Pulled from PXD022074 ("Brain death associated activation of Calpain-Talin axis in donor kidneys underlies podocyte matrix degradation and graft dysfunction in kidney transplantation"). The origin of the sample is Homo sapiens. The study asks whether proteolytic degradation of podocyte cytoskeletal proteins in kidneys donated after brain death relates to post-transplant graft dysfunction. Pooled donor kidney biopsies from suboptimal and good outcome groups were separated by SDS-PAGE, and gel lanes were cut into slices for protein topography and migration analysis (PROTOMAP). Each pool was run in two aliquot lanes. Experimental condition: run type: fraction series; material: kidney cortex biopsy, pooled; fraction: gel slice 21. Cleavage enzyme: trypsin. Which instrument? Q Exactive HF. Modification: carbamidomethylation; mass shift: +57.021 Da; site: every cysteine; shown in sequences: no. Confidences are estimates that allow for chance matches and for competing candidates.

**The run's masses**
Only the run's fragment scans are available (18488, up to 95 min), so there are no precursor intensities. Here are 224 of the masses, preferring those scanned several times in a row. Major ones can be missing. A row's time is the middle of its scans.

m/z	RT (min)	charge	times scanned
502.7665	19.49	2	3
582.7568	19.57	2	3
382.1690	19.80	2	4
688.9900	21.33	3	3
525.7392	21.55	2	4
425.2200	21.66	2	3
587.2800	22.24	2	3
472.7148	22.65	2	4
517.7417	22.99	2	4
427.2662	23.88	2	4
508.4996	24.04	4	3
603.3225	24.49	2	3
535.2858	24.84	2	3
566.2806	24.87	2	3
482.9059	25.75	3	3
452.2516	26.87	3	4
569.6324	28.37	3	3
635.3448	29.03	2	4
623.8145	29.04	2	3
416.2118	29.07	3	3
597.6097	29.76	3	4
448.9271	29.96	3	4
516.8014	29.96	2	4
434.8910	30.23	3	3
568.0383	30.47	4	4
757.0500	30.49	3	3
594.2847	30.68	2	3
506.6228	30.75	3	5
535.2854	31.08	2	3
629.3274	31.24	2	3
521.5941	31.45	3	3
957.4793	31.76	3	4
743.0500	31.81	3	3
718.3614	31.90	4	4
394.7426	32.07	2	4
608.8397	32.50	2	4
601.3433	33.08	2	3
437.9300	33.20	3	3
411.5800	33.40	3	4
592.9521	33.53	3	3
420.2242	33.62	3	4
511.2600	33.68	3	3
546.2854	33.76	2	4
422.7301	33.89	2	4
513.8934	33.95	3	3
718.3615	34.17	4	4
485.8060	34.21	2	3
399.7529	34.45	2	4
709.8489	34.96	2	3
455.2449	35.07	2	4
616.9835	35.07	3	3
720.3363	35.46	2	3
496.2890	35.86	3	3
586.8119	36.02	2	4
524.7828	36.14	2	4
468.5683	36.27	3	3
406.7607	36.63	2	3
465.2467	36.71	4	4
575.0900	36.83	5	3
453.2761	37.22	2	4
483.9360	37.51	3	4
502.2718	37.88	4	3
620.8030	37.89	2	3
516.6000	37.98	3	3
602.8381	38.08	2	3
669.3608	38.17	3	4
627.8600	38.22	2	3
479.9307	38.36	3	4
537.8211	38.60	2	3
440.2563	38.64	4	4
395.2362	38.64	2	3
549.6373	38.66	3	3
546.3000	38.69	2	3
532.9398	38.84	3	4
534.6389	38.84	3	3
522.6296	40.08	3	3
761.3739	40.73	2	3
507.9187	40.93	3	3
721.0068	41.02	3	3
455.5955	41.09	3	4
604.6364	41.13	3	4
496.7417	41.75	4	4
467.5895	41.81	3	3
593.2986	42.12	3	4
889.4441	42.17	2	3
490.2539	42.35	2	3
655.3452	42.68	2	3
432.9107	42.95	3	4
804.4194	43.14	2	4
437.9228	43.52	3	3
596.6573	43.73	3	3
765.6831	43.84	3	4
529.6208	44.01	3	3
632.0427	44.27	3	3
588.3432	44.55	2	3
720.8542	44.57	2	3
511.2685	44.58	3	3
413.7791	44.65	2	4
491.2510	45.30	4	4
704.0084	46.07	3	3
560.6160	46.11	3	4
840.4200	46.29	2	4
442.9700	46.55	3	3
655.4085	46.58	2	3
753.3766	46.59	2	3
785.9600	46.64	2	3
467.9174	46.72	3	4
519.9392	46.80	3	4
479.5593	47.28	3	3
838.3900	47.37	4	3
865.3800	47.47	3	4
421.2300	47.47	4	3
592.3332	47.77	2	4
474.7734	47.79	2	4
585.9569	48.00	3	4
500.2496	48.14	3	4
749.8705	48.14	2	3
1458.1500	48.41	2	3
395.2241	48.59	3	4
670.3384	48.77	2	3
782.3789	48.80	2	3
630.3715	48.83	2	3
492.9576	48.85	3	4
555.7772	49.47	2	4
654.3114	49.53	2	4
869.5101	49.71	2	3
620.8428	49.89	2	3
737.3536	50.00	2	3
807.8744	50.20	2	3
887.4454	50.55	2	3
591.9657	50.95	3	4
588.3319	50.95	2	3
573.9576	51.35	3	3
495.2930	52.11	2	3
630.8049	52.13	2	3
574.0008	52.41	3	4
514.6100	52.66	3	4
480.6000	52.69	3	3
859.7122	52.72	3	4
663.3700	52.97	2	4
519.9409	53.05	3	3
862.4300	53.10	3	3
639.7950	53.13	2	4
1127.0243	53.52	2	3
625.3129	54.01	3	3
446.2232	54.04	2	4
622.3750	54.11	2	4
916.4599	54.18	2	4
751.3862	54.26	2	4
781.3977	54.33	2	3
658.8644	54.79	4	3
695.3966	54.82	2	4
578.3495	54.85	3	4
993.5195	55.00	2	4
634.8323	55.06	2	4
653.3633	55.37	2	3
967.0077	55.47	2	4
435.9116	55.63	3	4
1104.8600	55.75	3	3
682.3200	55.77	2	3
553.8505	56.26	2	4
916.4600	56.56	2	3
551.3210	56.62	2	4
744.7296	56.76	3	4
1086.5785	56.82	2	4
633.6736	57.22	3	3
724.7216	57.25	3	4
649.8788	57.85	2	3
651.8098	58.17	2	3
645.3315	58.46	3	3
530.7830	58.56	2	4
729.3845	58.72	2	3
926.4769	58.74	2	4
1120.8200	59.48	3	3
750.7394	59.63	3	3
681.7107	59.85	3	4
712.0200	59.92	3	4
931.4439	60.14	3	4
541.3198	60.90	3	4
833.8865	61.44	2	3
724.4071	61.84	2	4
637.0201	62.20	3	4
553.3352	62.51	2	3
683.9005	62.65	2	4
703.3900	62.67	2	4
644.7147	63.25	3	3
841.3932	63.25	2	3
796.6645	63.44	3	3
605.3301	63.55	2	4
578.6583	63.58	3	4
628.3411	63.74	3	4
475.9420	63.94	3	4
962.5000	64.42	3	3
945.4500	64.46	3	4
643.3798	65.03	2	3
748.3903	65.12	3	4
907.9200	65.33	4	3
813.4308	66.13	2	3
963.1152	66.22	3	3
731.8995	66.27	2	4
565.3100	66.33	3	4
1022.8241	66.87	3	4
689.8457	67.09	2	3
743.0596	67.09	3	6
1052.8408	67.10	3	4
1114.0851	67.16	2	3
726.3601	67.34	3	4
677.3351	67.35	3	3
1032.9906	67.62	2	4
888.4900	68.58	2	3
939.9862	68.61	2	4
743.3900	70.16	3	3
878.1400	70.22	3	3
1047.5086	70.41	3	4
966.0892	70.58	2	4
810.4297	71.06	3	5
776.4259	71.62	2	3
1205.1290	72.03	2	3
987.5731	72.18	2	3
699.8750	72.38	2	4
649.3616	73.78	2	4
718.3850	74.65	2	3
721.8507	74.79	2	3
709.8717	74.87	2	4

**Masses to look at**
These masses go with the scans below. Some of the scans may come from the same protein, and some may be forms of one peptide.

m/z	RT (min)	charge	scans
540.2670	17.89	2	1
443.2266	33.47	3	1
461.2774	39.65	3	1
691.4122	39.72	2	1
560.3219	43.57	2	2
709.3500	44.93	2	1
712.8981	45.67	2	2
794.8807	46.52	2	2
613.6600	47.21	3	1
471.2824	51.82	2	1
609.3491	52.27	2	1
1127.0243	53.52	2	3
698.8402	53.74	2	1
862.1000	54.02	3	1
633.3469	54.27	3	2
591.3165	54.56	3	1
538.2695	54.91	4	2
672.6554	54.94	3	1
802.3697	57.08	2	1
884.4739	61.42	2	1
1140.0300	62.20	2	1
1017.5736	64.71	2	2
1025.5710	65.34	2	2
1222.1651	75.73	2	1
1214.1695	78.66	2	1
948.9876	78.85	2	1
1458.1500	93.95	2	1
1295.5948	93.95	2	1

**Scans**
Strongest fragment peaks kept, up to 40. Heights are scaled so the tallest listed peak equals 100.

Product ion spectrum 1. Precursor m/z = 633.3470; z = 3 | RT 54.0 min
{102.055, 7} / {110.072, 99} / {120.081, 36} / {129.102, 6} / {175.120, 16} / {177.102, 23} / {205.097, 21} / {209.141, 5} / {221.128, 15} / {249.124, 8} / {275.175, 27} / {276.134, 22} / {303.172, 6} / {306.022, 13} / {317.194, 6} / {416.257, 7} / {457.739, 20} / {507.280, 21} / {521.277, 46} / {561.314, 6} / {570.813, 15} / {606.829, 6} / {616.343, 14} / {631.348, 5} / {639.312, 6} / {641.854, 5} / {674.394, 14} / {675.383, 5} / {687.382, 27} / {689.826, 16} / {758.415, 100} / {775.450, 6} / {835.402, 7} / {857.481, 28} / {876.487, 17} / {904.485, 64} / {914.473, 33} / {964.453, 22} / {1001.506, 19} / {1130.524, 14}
Rank 1: RFGTVLTEHVAAAELGAR
Estimated probability: 0.99
Peak identities:
y8 758.415
Imm-H 110.072
b8 904.485
b9(2+) 521.277
Imm-F 120.081
y9 857.481
y7 687.382
y1 175.120
b10(2+) 570.813
y6 616.343
b6 674.394
y4 416.257
Imm-E 102.055
y3 303.172
b5 561.314
b7 775.450
b12(2+) 641.854
Probably mixed in: GFAFVTFESPADAKDAAR (3+), giving b2 205.097, b3 276.134, y3 317.194, y6 631.348, y9 914.473, y10 1001.506

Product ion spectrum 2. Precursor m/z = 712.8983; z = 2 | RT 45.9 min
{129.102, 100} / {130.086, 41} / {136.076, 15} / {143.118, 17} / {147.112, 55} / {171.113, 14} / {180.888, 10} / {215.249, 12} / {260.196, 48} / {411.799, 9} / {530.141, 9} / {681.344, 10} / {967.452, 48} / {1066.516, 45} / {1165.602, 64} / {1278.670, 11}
Rank 1: AVQSFRYDVVLK
Estimated probability: 0.90
Peak identities:
y1-H2O 129.102
b10 1165.602
y1 147.112
b8 967.452
y2 260.196
b9 1066.516
y1-NH3 130.086
a2 143.118
Imm-Y 136.076
b2 171.113
b11 1278.670

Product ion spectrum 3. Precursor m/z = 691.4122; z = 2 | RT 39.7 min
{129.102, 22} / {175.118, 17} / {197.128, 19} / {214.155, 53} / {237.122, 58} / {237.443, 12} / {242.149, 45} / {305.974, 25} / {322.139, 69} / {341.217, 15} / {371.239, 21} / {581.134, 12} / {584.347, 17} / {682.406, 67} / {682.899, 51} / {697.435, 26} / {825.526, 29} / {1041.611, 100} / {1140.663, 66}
Rank 1: QLVSEKLNVPVR
Estimated probability: 0.99
Peak identities:
y9 1041.611
precursor-H2O(2+) 682.406
y10 1140.663
a2 214.155
precursor-NH3(2+) 682.899
b2 242.149
y7 825.526
y6 697.435
y3 371.239
int. VP 197.128
y1 175.118
y5 584.347
b3 341.217

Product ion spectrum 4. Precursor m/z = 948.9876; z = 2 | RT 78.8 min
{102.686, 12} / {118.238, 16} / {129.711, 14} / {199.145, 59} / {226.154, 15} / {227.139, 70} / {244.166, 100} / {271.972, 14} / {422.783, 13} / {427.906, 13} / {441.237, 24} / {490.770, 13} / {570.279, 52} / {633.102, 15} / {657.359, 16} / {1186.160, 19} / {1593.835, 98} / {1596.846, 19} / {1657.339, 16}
Rank 1: [Acetyl]-ALVDELEWEIAQVDPK
Estimated probability: 0.40
Peak identities:
y2 244.166
b2 227.139
a2 199.145
b5 570.279
b4 441.237
y6 657.359
y2-H2O 226.154

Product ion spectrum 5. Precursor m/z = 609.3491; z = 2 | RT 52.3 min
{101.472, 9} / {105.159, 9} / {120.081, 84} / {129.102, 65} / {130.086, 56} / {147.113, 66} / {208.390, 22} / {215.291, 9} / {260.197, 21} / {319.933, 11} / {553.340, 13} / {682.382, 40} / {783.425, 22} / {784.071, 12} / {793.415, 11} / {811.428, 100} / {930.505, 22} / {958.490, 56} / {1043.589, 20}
Rank 1: [Acetyl]-ARIVAEEFLK
Estimated probability: 0.75
Peak identities:
b7 811.428
Imm-F 120.081
y1 147.113
y1-H2O 129.102
b8 958.490
y1-NH3 130.086
b6 682.382
a8 930.505
y2 260.197
b5 553.340
b7-H2O 793.415

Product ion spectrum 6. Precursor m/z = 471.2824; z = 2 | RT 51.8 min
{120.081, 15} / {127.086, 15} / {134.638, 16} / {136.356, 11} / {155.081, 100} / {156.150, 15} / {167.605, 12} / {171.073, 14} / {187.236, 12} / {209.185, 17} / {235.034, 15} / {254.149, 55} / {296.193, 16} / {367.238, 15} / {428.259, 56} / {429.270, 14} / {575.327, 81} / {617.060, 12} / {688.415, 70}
Rank 1: VPGLAKNSR
Estimated probability: 0.35
Peak identities:
y5 575.327
y6 688.415
b3 254.149
b4 367.238

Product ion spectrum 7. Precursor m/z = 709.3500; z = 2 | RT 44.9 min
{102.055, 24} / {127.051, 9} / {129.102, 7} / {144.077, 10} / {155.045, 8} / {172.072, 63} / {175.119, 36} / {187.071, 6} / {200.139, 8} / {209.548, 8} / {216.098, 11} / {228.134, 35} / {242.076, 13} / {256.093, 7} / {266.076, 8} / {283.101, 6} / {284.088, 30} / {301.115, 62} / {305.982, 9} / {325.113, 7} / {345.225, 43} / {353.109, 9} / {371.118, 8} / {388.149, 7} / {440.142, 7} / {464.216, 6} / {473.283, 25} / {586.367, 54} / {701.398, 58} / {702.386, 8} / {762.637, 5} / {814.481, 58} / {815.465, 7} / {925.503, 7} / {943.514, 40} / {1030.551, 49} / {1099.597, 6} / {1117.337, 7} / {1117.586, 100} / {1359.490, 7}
Rank 1: NGESSELDLQGIR
Estimated probability: 0.99
Peak identities:
y10 1117.586
b2 172.072
b3 301.115
y7 814.481
y6 701.398
y5 586.367
y9 1030.551
y3 345.225
y8 943.514
y1 175.119
b3-NH3 284.088
y4 473.283
Imm-E 102.055
a2 144.077
b4-NH3 371.118
b2-NH3 155.045
b4 388.149
y8-H2O 925.503
int. GE 187.071
b3-H2O 283.101

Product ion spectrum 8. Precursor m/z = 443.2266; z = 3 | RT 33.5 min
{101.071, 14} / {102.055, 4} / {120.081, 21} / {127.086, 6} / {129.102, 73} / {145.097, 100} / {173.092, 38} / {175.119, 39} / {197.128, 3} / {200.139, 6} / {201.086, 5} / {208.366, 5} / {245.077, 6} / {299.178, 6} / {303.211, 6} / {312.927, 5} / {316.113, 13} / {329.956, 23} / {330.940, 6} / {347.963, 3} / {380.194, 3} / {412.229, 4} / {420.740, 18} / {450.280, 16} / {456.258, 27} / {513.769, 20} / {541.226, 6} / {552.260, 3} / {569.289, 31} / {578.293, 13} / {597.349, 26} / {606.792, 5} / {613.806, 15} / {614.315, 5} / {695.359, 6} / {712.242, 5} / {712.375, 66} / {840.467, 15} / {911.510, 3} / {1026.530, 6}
Rank 1: TAEDAKDFFKR
Estimated probability: 0.99
Peak identities:
a2 145.097
y5 712.375
y1 175.119
b2 173.092
y9-H2O(2+) 569.289
y7(2+) 456.258
y4 597.349
Imm-F 120.081
y8(2+) 513.769
y6(2+) 420.740
y3 450.280
y10(2+) 613.806
y6 840.467
int. AED 316.113
y9(2+) 578.293
y2 303.211
y5-NH3 695.359
int. AK 200.139
int. ED 245.077
y4(2+) 299.178
y8 1026.530
int. AE 201.086
y6-NH3(2+) 412.229
Imm-E 102.055
y7 911.510

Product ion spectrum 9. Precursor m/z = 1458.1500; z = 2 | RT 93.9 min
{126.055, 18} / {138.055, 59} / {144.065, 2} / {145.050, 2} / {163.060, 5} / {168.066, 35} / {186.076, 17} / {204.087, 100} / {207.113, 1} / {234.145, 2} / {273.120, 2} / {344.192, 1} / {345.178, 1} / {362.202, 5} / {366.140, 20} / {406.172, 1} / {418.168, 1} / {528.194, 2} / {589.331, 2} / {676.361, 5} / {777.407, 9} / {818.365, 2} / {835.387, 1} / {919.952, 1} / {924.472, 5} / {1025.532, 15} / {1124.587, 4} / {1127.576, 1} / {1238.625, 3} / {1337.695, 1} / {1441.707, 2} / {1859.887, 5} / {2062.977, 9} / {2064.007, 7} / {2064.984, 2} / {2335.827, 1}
Rank 1: GQSYSVN[Glycan:HexNAc2Hex4]VTFTSNIQSK at M+1
Estimated probability: 0.90
Peak identities:
ox HexNAc 204.087
ox HexNAc fragment 138.055
ox HexNAc-2H2O 168.066
ox HexHexNAc 366.140
ox HexNAc-H2O 186.076
y9 1025.532
y7 777.407
Y1 2062.977
y8 924.472
Y0 1859.887
y6 676.361
y3 362.202
y10 1124.587
y11 1238.625
y2 234.145
b3 273.120
y5 589.331
ox Hex2HexNAc 528.194
ox HexNAc fragment 144.065
b8-NH3 818.365
b8 835.387
y3-NH3 345.178
b4-H2O 418.168
y12 1337.695
y3-H2O 344.192

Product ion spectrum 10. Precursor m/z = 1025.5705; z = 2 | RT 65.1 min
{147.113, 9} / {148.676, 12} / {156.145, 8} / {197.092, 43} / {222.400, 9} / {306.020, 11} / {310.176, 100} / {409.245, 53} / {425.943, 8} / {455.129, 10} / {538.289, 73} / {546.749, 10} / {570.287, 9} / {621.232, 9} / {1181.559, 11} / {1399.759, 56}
Rank 1: [Acetyl]-PGIVELPTLEELKVDEVK
Estimated probability: 0.90
Peak identities:
b3 310.176
b5 538.289
y12 1399.759
b4 409.245
b2 197.092
y1 147.113

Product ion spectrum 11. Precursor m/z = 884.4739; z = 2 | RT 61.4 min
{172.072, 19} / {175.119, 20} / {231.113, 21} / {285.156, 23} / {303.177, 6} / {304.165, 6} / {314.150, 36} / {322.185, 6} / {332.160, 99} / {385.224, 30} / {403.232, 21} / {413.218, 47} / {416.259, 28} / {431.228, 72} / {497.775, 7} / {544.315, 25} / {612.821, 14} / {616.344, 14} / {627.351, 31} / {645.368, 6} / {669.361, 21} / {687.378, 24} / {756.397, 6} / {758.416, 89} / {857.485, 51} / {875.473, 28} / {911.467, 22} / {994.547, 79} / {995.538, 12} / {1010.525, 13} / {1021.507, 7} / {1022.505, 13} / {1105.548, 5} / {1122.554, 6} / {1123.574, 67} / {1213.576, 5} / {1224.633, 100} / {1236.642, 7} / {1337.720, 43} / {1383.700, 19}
Relative to scan 1, this peptide measures about 130.09 Da lighter. Recurring here: that scan's y1, y3, y4, y6, y7, y8 and y9. Shifted by that mass: scan 1's b5 to 431.228 (b4 here), b6 to 544.315 (b5 here), b7 to 645.368 (b6 here).
Rank 1: [Delta:H(2)C(2)]-FGTVLTEHVAAAELGAR
Estimated probability: 0.85
Peak identities:
y12 1224.633
b3 332.160
y8 758.416
y10 994.547
b4 431.228
y11 1123.574
y9 857.485
b4-H2O 413.218
y13 1337.720
b3-H2O 314.150
b6-H2O 627.351
y4 416.259
precursor-H2O(2+) 875.473
b5 544.315
y7 687.378
b8 911.467
y13(2+) 669.361
a4 403.232
b2 231.113
y1 175.119
y6 616.344
y12(2+) 612.821
b9 1010.525
y10(2+) 497.775
a3 304.165
b6 645.368
b7-H2O 756.397
y3 303.177

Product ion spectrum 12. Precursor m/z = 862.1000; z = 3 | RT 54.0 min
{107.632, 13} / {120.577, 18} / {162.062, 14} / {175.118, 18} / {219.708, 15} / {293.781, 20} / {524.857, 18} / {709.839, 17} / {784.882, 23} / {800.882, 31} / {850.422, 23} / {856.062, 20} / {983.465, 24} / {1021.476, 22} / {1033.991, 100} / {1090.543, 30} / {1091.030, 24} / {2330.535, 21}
Rank 1: FGTVLTEHVAAAELGARGEEAAGGDR
Estimated probability: 0.90
Peak identities:
y21(2+) 1033.991
y17(2+) 800.882
y22(2+) 1090.543
b22(2+) 1091.030
y20(2+) 983.465
y18(2+) 850.422
y1 175.118

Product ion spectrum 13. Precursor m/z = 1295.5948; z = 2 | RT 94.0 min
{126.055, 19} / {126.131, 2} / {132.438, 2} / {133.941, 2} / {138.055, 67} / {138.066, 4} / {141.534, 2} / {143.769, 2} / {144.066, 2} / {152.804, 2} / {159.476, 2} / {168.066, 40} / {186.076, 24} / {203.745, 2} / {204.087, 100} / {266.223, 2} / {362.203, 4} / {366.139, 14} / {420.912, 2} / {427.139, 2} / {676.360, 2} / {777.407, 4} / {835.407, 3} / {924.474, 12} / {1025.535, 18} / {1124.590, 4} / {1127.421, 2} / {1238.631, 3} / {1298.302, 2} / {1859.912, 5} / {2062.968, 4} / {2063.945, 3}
Rank 1: GQSYSVN[Glycan:HexNAc2Hex2]VTFTSNIQSK
Estimated probability: 0.90
Peak identities:
ox HexNAc 204.087
ox HexNAc fragment 138.055
ox HexNAc-2H2O 168.066
ox HexNAc-H2O 186.076
ox HexHexNAc 366.139
y8 924.474
Y0 1859.912
y7 777.407
Y1 2062.968
y3 362.203
y10 1124.590
y11 1238.631
ox HexNAc fragment 144.066
y6 676.360

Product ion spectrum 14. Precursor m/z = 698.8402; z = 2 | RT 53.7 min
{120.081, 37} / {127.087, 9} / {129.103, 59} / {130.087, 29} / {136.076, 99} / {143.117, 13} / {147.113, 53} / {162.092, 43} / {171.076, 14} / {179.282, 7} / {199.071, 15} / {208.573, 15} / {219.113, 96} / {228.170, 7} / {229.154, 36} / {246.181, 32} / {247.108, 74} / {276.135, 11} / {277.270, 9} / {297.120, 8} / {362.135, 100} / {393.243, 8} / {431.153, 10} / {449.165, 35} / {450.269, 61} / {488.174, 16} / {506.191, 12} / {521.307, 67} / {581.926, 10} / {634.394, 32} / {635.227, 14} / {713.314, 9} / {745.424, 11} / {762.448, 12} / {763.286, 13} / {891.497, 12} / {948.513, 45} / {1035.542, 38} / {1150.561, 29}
Rank 1: [Delta:H(2)C(2)]-YGDSGEQIAGFVK
Estimated probability: 0.90
Peak identities:
b3 362.135
Imm-Y 136.076
a2 219.113
b2 247.108
y5 521.307
y4 450.269
y1-H2O 129.103
y1 147.113
y9 948.513
a1 162.092
y10 1035.542
Imm-F 120.081
y2-NH3 229.154
b4 449.165
y2 246.181
y6 634.394
y11 1150.561
y1-NH3 130.087
b5-H2O 488.174
b6 635.227
b7 763.286
b5 506.191
y8 891.497
y7 762.448
y7-NH3 745.424
int. AGF 276.135
b4-H2O 431.153
y3 393.243
y2-H2O 228.170

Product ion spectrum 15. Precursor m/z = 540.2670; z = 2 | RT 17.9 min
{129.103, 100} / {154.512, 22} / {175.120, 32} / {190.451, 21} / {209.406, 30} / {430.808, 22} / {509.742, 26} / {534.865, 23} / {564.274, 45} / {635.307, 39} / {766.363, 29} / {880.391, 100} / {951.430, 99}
Rank 1: KANMASSSQR
Estimated probability: 0.99
Peak identities:
y8 880.391
y9 951.430
y5 564.274
y6 635.307
y1 175.120
y7 766.363

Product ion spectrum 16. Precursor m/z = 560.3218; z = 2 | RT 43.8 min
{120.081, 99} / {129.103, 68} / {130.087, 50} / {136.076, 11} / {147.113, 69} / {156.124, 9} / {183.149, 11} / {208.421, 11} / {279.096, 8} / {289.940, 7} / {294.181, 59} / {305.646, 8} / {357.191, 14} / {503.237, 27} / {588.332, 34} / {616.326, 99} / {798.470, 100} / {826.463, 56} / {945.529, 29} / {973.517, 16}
Rank 1: MRTNLPIFK
Estimated probability: 0.99
Peak identities:
a7 798.470
Imm-F 120.081
b5 616.326
y1 147.113
y1-H2O 129.103
y2 294.181
b7 826.463
y1-NH3 130.087
a5 588.332
a8 945.529
b4 503.237
b8 973.517
b6(2+) 357.191

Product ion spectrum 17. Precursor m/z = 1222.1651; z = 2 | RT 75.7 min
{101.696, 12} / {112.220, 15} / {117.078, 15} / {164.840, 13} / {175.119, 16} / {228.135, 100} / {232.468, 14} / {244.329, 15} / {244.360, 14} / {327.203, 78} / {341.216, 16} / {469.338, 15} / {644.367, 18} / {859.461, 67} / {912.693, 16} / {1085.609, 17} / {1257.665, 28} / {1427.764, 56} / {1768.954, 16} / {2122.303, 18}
Rank 1: VQVLTAGSLM[Oxidation]GLGDIISQQLVER
Estimated probability: 0.90
Peak identities:
b2 228.135
b3 327.203
y7 859.461
y13 1427.764
y11 1257.665
y5 644.367
int. QVL 341.216
y1 175.119

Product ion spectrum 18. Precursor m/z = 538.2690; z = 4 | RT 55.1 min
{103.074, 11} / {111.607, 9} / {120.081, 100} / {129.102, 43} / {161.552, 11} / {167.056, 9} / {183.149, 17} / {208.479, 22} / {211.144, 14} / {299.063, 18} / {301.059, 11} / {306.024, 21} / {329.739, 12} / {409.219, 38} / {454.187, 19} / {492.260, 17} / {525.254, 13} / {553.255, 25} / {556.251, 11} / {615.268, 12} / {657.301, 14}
Rank 1: GAGHMVPTDKPLAAFTM[Oxidation]FSR
Estimated probability: 0.90
Peak identities:
Imm-F 120.081
y3 409.219
b6 553.255
b5 454.187
int. PL-CO 183.149
int. PL 211.144
y5 657.301
y4 556.251

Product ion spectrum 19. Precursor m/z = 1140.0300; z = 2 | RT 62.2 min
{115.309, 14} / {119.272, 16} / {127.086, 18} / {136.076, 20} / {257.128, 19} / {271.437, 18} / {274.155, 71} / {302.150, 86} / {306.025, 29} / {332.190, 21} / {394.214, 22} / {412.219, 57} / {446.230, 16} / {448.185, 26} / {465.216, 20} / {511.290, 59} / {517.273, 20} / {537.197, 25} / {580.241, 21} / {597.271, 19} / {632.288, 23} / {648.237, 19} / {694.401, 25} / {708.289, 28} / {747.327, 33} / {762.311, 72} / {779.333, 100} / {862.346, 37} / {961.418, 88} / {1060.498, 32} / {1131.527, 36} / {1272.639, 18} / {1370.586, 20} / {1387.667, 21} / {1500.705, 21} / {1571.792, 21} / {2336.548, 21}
Rank 1: [Delta:H(2)C(2)]-QFYDQALQQAVVDDDANNAK
Estimated probability: 0.90
Peak identities:
b6 779.333
y9 961.418
b2 302.150
b6-NH3 762.311
a2 274.155
y8 862.346
y11 1131.527
y7 747.327
y10 1060.498
b5 708.289
b3-NH3 448.185
y6 632.288
y3 332.190
y13 1387.667
y15 1571.792
b4 580.241
y14 1500.705
b3 465.216
Imm-Y 136.076
y5 517.273
a1 127.086
y4 446.230

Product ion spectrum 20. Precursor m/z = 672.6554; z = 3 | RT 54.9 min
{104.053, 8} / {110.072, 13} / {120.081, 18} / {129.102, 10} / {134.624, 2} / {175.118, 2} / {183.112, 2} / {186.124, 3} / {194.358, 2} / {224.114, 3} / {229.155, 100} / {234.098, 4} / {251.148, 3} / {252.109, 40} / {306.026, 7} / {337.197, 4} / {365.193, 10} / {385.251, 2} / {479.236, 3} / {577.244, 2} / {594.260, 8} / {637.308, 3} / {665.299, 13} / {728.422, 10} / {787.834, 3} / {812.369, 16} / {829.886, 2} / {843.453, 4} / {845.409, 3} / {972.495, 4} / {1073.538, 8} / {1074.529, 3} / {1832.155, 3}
Rank 1: GGHINDAFMTEDERLTPL
Estimated probability: 0.99
Peak identities:
y2 229.155
b3 252.109
Imm-F 120.081
b8 812.369
Imm-H 110.072
b7 665.299
b4 365.193
y6 728.422
Imm-M 104.053
y9 1073.538
b6 594.260
a4 337.197
y7 843.453
b3-H2O 234.098
y8 972.495
b5 479.236
a7 637.308
a3 224.114
int. HI 251.148
b6-NH3 577.244

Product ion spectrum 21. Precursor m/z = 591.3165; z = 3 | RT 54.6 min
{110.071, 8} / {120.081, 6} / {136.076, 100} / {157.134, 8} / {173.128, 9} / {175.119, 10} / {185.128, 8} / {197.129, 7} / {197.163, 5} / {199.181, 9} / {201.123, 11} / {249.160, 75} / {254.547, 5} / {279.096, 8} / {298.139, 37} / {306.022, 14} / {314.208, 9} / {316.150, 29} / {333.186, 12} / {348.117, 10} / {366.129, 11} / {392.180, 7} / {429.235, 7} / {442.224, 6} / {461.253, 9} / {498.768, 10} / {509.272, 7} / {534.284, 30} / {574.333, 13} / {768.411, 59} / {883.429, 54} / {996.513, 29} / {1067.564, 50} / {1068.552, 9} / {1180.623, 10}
Rank 1: LYDSLLALDGHIQSAR
Estimated probability: 0.99
Peak identities:
Imm-Y 136.076
a2 249.160
y7 768.411
y8 883.429
y10 1067.564
int. DSL-H2O 298.139
y10(2+) 534.284
y9 996.513
int. DSL 316.150
y5 574.333
y3 333.186
int. YDS 366.129
int. SL 201.123
y9(2+) 498.768
y11 1180.623
int. YDS-H2O 348.117
y1 175.119
y4 461.253
int. SL-CO 173.128
int. SLL 314.208
int. LA-CO 157.134
Imm-H 110.071
int. LA 185.128
int. YD 279.096
int. DSLL 429.235
b3 392.180
y8(2+) 442.224

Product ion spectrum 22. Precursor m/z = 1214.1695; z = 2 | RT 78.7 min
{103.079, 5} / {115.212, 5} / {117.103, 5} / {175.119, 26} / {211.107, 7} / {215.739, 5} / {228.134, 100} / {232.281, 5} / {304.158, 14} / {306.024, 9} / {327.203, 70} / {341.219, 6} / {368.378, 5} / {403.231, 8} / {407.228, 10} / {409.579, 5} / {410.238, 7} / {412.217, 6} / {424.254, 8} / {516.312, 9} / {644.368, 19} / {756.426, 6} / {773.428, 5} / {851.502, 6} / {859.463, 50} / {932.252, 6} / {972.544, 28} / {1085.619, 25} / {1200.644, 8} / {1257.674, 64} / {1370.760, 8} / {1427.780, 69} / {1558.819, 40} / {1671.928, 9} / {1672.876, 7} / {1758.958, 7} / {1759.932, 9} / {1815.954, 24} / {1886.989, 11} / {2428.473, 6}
Against scan 17, this peptide measures about 15.99 Da lighter. The peaks in common include that scan's b2, b3, y1, y5, y7, y11 and y13.
Rank 1: VQVLTAGSLMGLGDIISQQLVER
Estimated probability: 0.99
Peak identities:
b2 228.134
b3 327.203
y13 1427.780
y11 1257.674
y7 859.463
y14 1558.819
y8 972.544
y1 175.119
y9 1085.619
y17 1815.954
y5 644.368
y2 304.158
y18 1886.989
y15 1671.928
y4 516.312
y3 403.231
y10 1200.644
y12 1370.760
y16 1758.958
b2-NH3 211.107
b8 756.426
b9-H2O 851.502
int. QVL 341.219

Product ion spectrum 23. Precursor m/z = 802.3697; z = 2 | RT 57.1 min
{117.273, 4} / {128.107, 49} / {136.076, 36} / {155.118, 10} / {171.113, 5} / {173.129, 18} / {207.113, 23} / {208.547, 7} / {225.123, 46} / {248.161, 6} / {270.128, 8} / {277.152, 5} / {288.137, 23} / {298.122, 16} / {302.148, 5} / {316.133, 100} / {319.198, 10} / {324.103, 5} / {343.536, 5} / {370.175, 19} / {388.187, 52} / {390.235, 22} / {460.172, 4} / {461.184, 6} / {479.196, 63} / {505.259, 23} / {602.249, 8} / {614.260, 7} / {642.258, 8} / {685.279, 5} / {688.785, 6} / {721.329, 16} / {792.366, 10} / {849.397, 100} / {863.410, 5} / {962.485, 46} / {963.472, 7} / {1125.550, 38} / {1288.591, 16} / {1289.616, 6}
Rank 1: [Acetyl]-LCYYIGATDDAATK
Estimated probability: 0.85
Peak identities:
b2 316.133
y9 849.397
b3 479.196
a1 128.107
y10 962.485
y11 1125.550
Imm-Y 136.076
a2 288.137
y5 505.259
y4 390.235
y12 1288.591
y7 721.329
b2-H2O 298.122
y3 319.198
y8 792.366
b4 642.258
a4 614.260
b3-H2O 461.184
y2 248.161
int. CY 324.103
int. IG 171.113

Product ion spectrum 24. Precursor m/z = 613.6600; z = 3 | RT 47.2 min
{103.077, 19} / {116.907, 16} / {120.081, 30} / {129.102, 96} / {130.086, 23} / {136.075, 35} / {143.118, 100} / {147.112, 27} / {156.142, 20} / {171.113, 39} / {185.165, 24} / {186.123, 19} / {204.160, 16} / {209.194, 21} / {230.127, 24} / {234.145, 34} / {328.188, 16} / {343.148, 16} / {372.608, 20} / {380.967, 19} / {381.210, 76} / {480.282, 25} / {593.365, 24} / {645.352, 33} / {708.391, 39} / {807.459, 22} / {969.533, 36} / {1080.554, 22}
Rank 1: VADGKSVTGTDVDIVFSK at M+1
Estimated probability: 0.99
Peak identities:
a2 143.118
y1-H2O 129.102
y3 381.210
y6 708.391
b2 171.113
y2 234.145
Imm-F 120.081
y1 147.112
y4 480.282
y5 593.365
y1-NH3 130.086
y7 807.459
y10 1080.554
int. GK 186.123
int. VDI 328.188

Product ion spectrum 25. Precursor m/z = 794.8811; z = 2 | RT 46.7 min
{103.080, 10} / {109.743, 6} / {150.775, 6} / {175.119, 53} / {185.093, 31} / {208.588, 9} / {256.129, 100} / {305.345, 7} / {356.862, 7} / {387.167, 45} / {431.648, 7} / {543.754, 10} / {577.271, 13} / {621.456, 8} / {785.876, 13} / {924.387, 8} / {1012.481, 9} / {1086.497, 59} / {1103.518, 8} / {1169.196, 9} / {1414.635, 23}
Rank 1: [Acetyl]-AAAMVPGRSESWER
Estimated probability: 0.90
Peak identities:
b3 256.129
y9-NH3 1086.497
y1 175.119
b4 387.167
b2 185.093
b13 1414.635
y4 577.271
precursor-H2O(2+) 785.876
y9-NH3(2+) 543.754
b10 1012.481
y9 1103.518

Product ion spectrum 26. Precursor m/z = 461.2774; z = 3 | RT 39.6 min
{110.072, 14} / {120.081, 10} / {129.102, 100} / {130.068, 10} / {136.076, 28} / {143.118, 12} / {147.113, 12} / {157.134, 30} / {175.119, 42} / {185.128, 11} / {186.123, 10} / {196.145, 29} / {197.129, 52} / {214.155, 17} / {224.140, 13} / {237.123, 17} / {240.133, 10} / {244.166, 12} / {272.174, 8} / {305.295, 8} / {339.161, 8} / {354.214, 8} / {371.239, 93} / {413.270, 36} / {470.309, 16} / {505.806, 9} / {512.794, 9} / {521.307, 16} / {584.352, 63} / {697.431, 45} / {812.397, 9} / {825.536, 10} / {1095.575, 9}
The same neutral mass as scan 3, at another charge and at about the same time. Shared peaks include scan 3's y1, y3, y5, y6 and y7.
Rank 1: QLVSEKLNVPVR
Estimated probability: 0.99
Peak identities:
y3 371.239
y5 584.352
int. VP 197.129
y6 697.431
y1 175.119
y7(2+) 413.270
a2 214.155
y4 470.309
y9(2+) 521.307
b2-H2O 224.140
y3(2+) 186.123
y7 825.536
y9-NH3(2+) 512.794
y3-NH3 354.214

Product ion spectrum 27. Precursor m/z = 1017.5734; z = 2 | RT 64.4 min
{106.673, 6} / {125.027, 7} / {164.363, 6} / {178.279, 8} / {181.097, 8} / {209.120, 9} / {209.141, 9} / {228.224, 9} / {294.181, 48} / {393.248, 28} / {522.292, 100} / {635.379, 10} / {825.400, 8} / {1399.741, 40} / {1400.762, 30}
Rank 1: [Delta:H(2)C(2)]-PGIVELPTLEELKVDEVK
Estimated probability: 0.40
Peak identities:
b5 522.292
b3 294.181
b4 393.248
b6 635.379
b2 181.097

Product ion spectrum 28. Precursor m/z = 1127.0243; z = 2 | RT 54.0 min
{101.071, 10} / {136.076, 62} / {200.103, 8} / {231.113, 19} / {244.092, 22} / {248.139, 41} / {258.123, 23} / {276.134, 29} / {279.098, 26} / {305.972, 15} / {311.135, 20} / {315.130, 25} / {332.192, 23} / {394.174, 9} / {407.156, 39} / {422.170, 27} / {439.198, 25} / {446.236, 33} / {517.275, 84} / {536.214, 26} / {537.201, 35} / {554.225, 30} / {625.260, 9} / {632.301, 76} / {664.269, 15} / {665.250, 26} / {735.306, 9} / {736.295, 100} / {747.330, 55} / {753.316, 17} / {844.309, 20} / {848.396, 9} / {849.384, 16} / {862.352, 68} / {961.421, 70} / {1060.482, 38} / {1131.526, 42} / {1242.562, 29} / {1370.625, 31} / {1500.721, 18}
Relative to scan 19, the neutral mass is about 26.01 Da lighter. Recurring here: that scan's y5, y6, y7, y8, y9, y10, y11 and y14. Shifted by that mass: scan 19's b2 to 276.134, b3 to 439.198, b4 to 554.225, b6 to 753.316.
Rank 1: QFYDQALQQAVVDDDANNAK
Estimated probability: 0.99
Peak identities:
b6-NH3 736.295
y5 517.275
y6 632.301
y9 961.421
y8 862.352
Imm-Y 136.076
y7 747.330
y11 1131.526
a2 248.139
int. YDQ 407.156
y10 1060.482
b4-NH3 537.201
y4 446.236
y13-NH3 1370.625
b4 554.225
b2 276.134
y12-NH3 1242.562
b3-NH3 422.170
int. YD 279.098
b5-NH3 665.250
b4-H2O 536.214
b3 439.198
int. DQA 315.130
b2-H2O 258.123
y3 332.192
int. DQ 244.092
y14 1500.721
b6 753.316
b7-NH3 849.384
b5-H2O 664.269
a1 101.071
b6-H2O 735.306
b7-H2O 848.396
int. QA 200.103

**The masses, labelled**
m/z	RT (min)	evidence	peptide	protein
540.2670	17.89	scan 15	KANMASSSQR	CETN2
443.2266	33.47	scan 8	TAEDAKDFFKR	PFDN5
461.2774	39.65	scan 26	QLVSEKLNVPVR	UBL4A
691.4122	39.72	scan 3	QLVSEKLNVPVR	UBL4A
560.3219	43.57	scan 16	MRTNLPIFK	SNX12
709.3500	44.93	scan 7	NGESSELDLQGIR	CNPY2
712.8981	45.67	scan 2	AVQSFRYDVVLK	MTRES1
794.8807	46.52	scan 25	[Acetyl]-AAAMVPGRSESWER	DNPH1
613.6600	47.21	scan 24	VADGKSVTGTDVDIVFSK at M+1	TPPP3
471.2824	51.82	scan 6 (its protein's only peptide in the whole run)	VPGLAKNSR (only a guess)	TPRN, if the peptide is right (rests on one peptide)
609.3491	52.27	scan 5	[Acetyl]-ARIVAEEFLK (uncertain)	ARPC4, if the peptide is right
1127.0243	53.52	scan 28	QFYDQALQQAVVDDDANNAK	CD81
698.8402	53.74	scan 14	[Delta:H(2)C(2)]-YGDSGEQIAGFVK	CTSA
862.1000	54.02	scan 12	FGTVLTEHVAAAELGARGEEAAGGDR	DNPH1
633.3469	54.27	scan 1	RFGTVLTEHVAAAELGAR	DNPH1
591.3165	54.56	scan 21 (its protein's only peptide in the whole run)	LYDSLLALDGHIQSAR	CLDN19 (rests on one peptide)
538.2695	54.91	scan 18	GAGHMVPTDKPLAAFTM[Oxidation]FSR	CTSA
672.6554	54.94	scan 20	GGHINDAFMTEDERLTPL	CLTRN
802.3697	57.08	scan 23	[Acetyl]-LCYYIGATDDAATK	MANF
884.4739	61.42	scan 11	[Delta:H(2)C(2)]-FGTVLTEHVAAAELGAR	DNPH1
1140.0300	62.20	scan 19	[Delta:H(2)C(2)]-QFYDQALQQAVVDDDANNAK	CD81
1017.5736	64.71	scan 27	[Delta:H(2)C(2)]-PGIVELPTLEELKVDEVK (only a guess)	NDUFA8, if the peptide is right
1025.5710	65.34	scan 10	[Acetyl]-PGIVELPTLEELKVDEVK	NDUFA8
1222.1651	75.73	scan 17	VQVLTAGSLM[Oxidation]GLGDIISQQLVER	MPV17
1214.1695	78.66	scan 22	VQVLTAGSLMGLGDIISQQLVER	MPV17
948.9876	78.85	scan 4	[Acetyl]-ALVDELEWEIAQVDPK (only a guess)	CNPY2, if the peptide is right
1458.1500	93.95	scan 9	GQSYSVN[Glycan:HexNAc2Hex4]VTFTSNIQSK at M+1	NPC2
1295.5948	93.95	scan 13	GQSYSVN[Glycan:HexNAc2Hex2]VTFTSNIQSK	NPC2

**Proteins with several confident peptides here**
- Scans 1, 11, 12 and 25: 4 peptides of 5-hydroxymethyl-dUMP N-hydrolase (DNPH1, O43598). These scans cover residues 2-15 and 48-74 of its 174 residues.
- Scans 14 and 18: 2 peptides of Lysosomal protective protein (CTSA, P10619). These scans cover residues 430-442 and 454-473 of its 480 residues.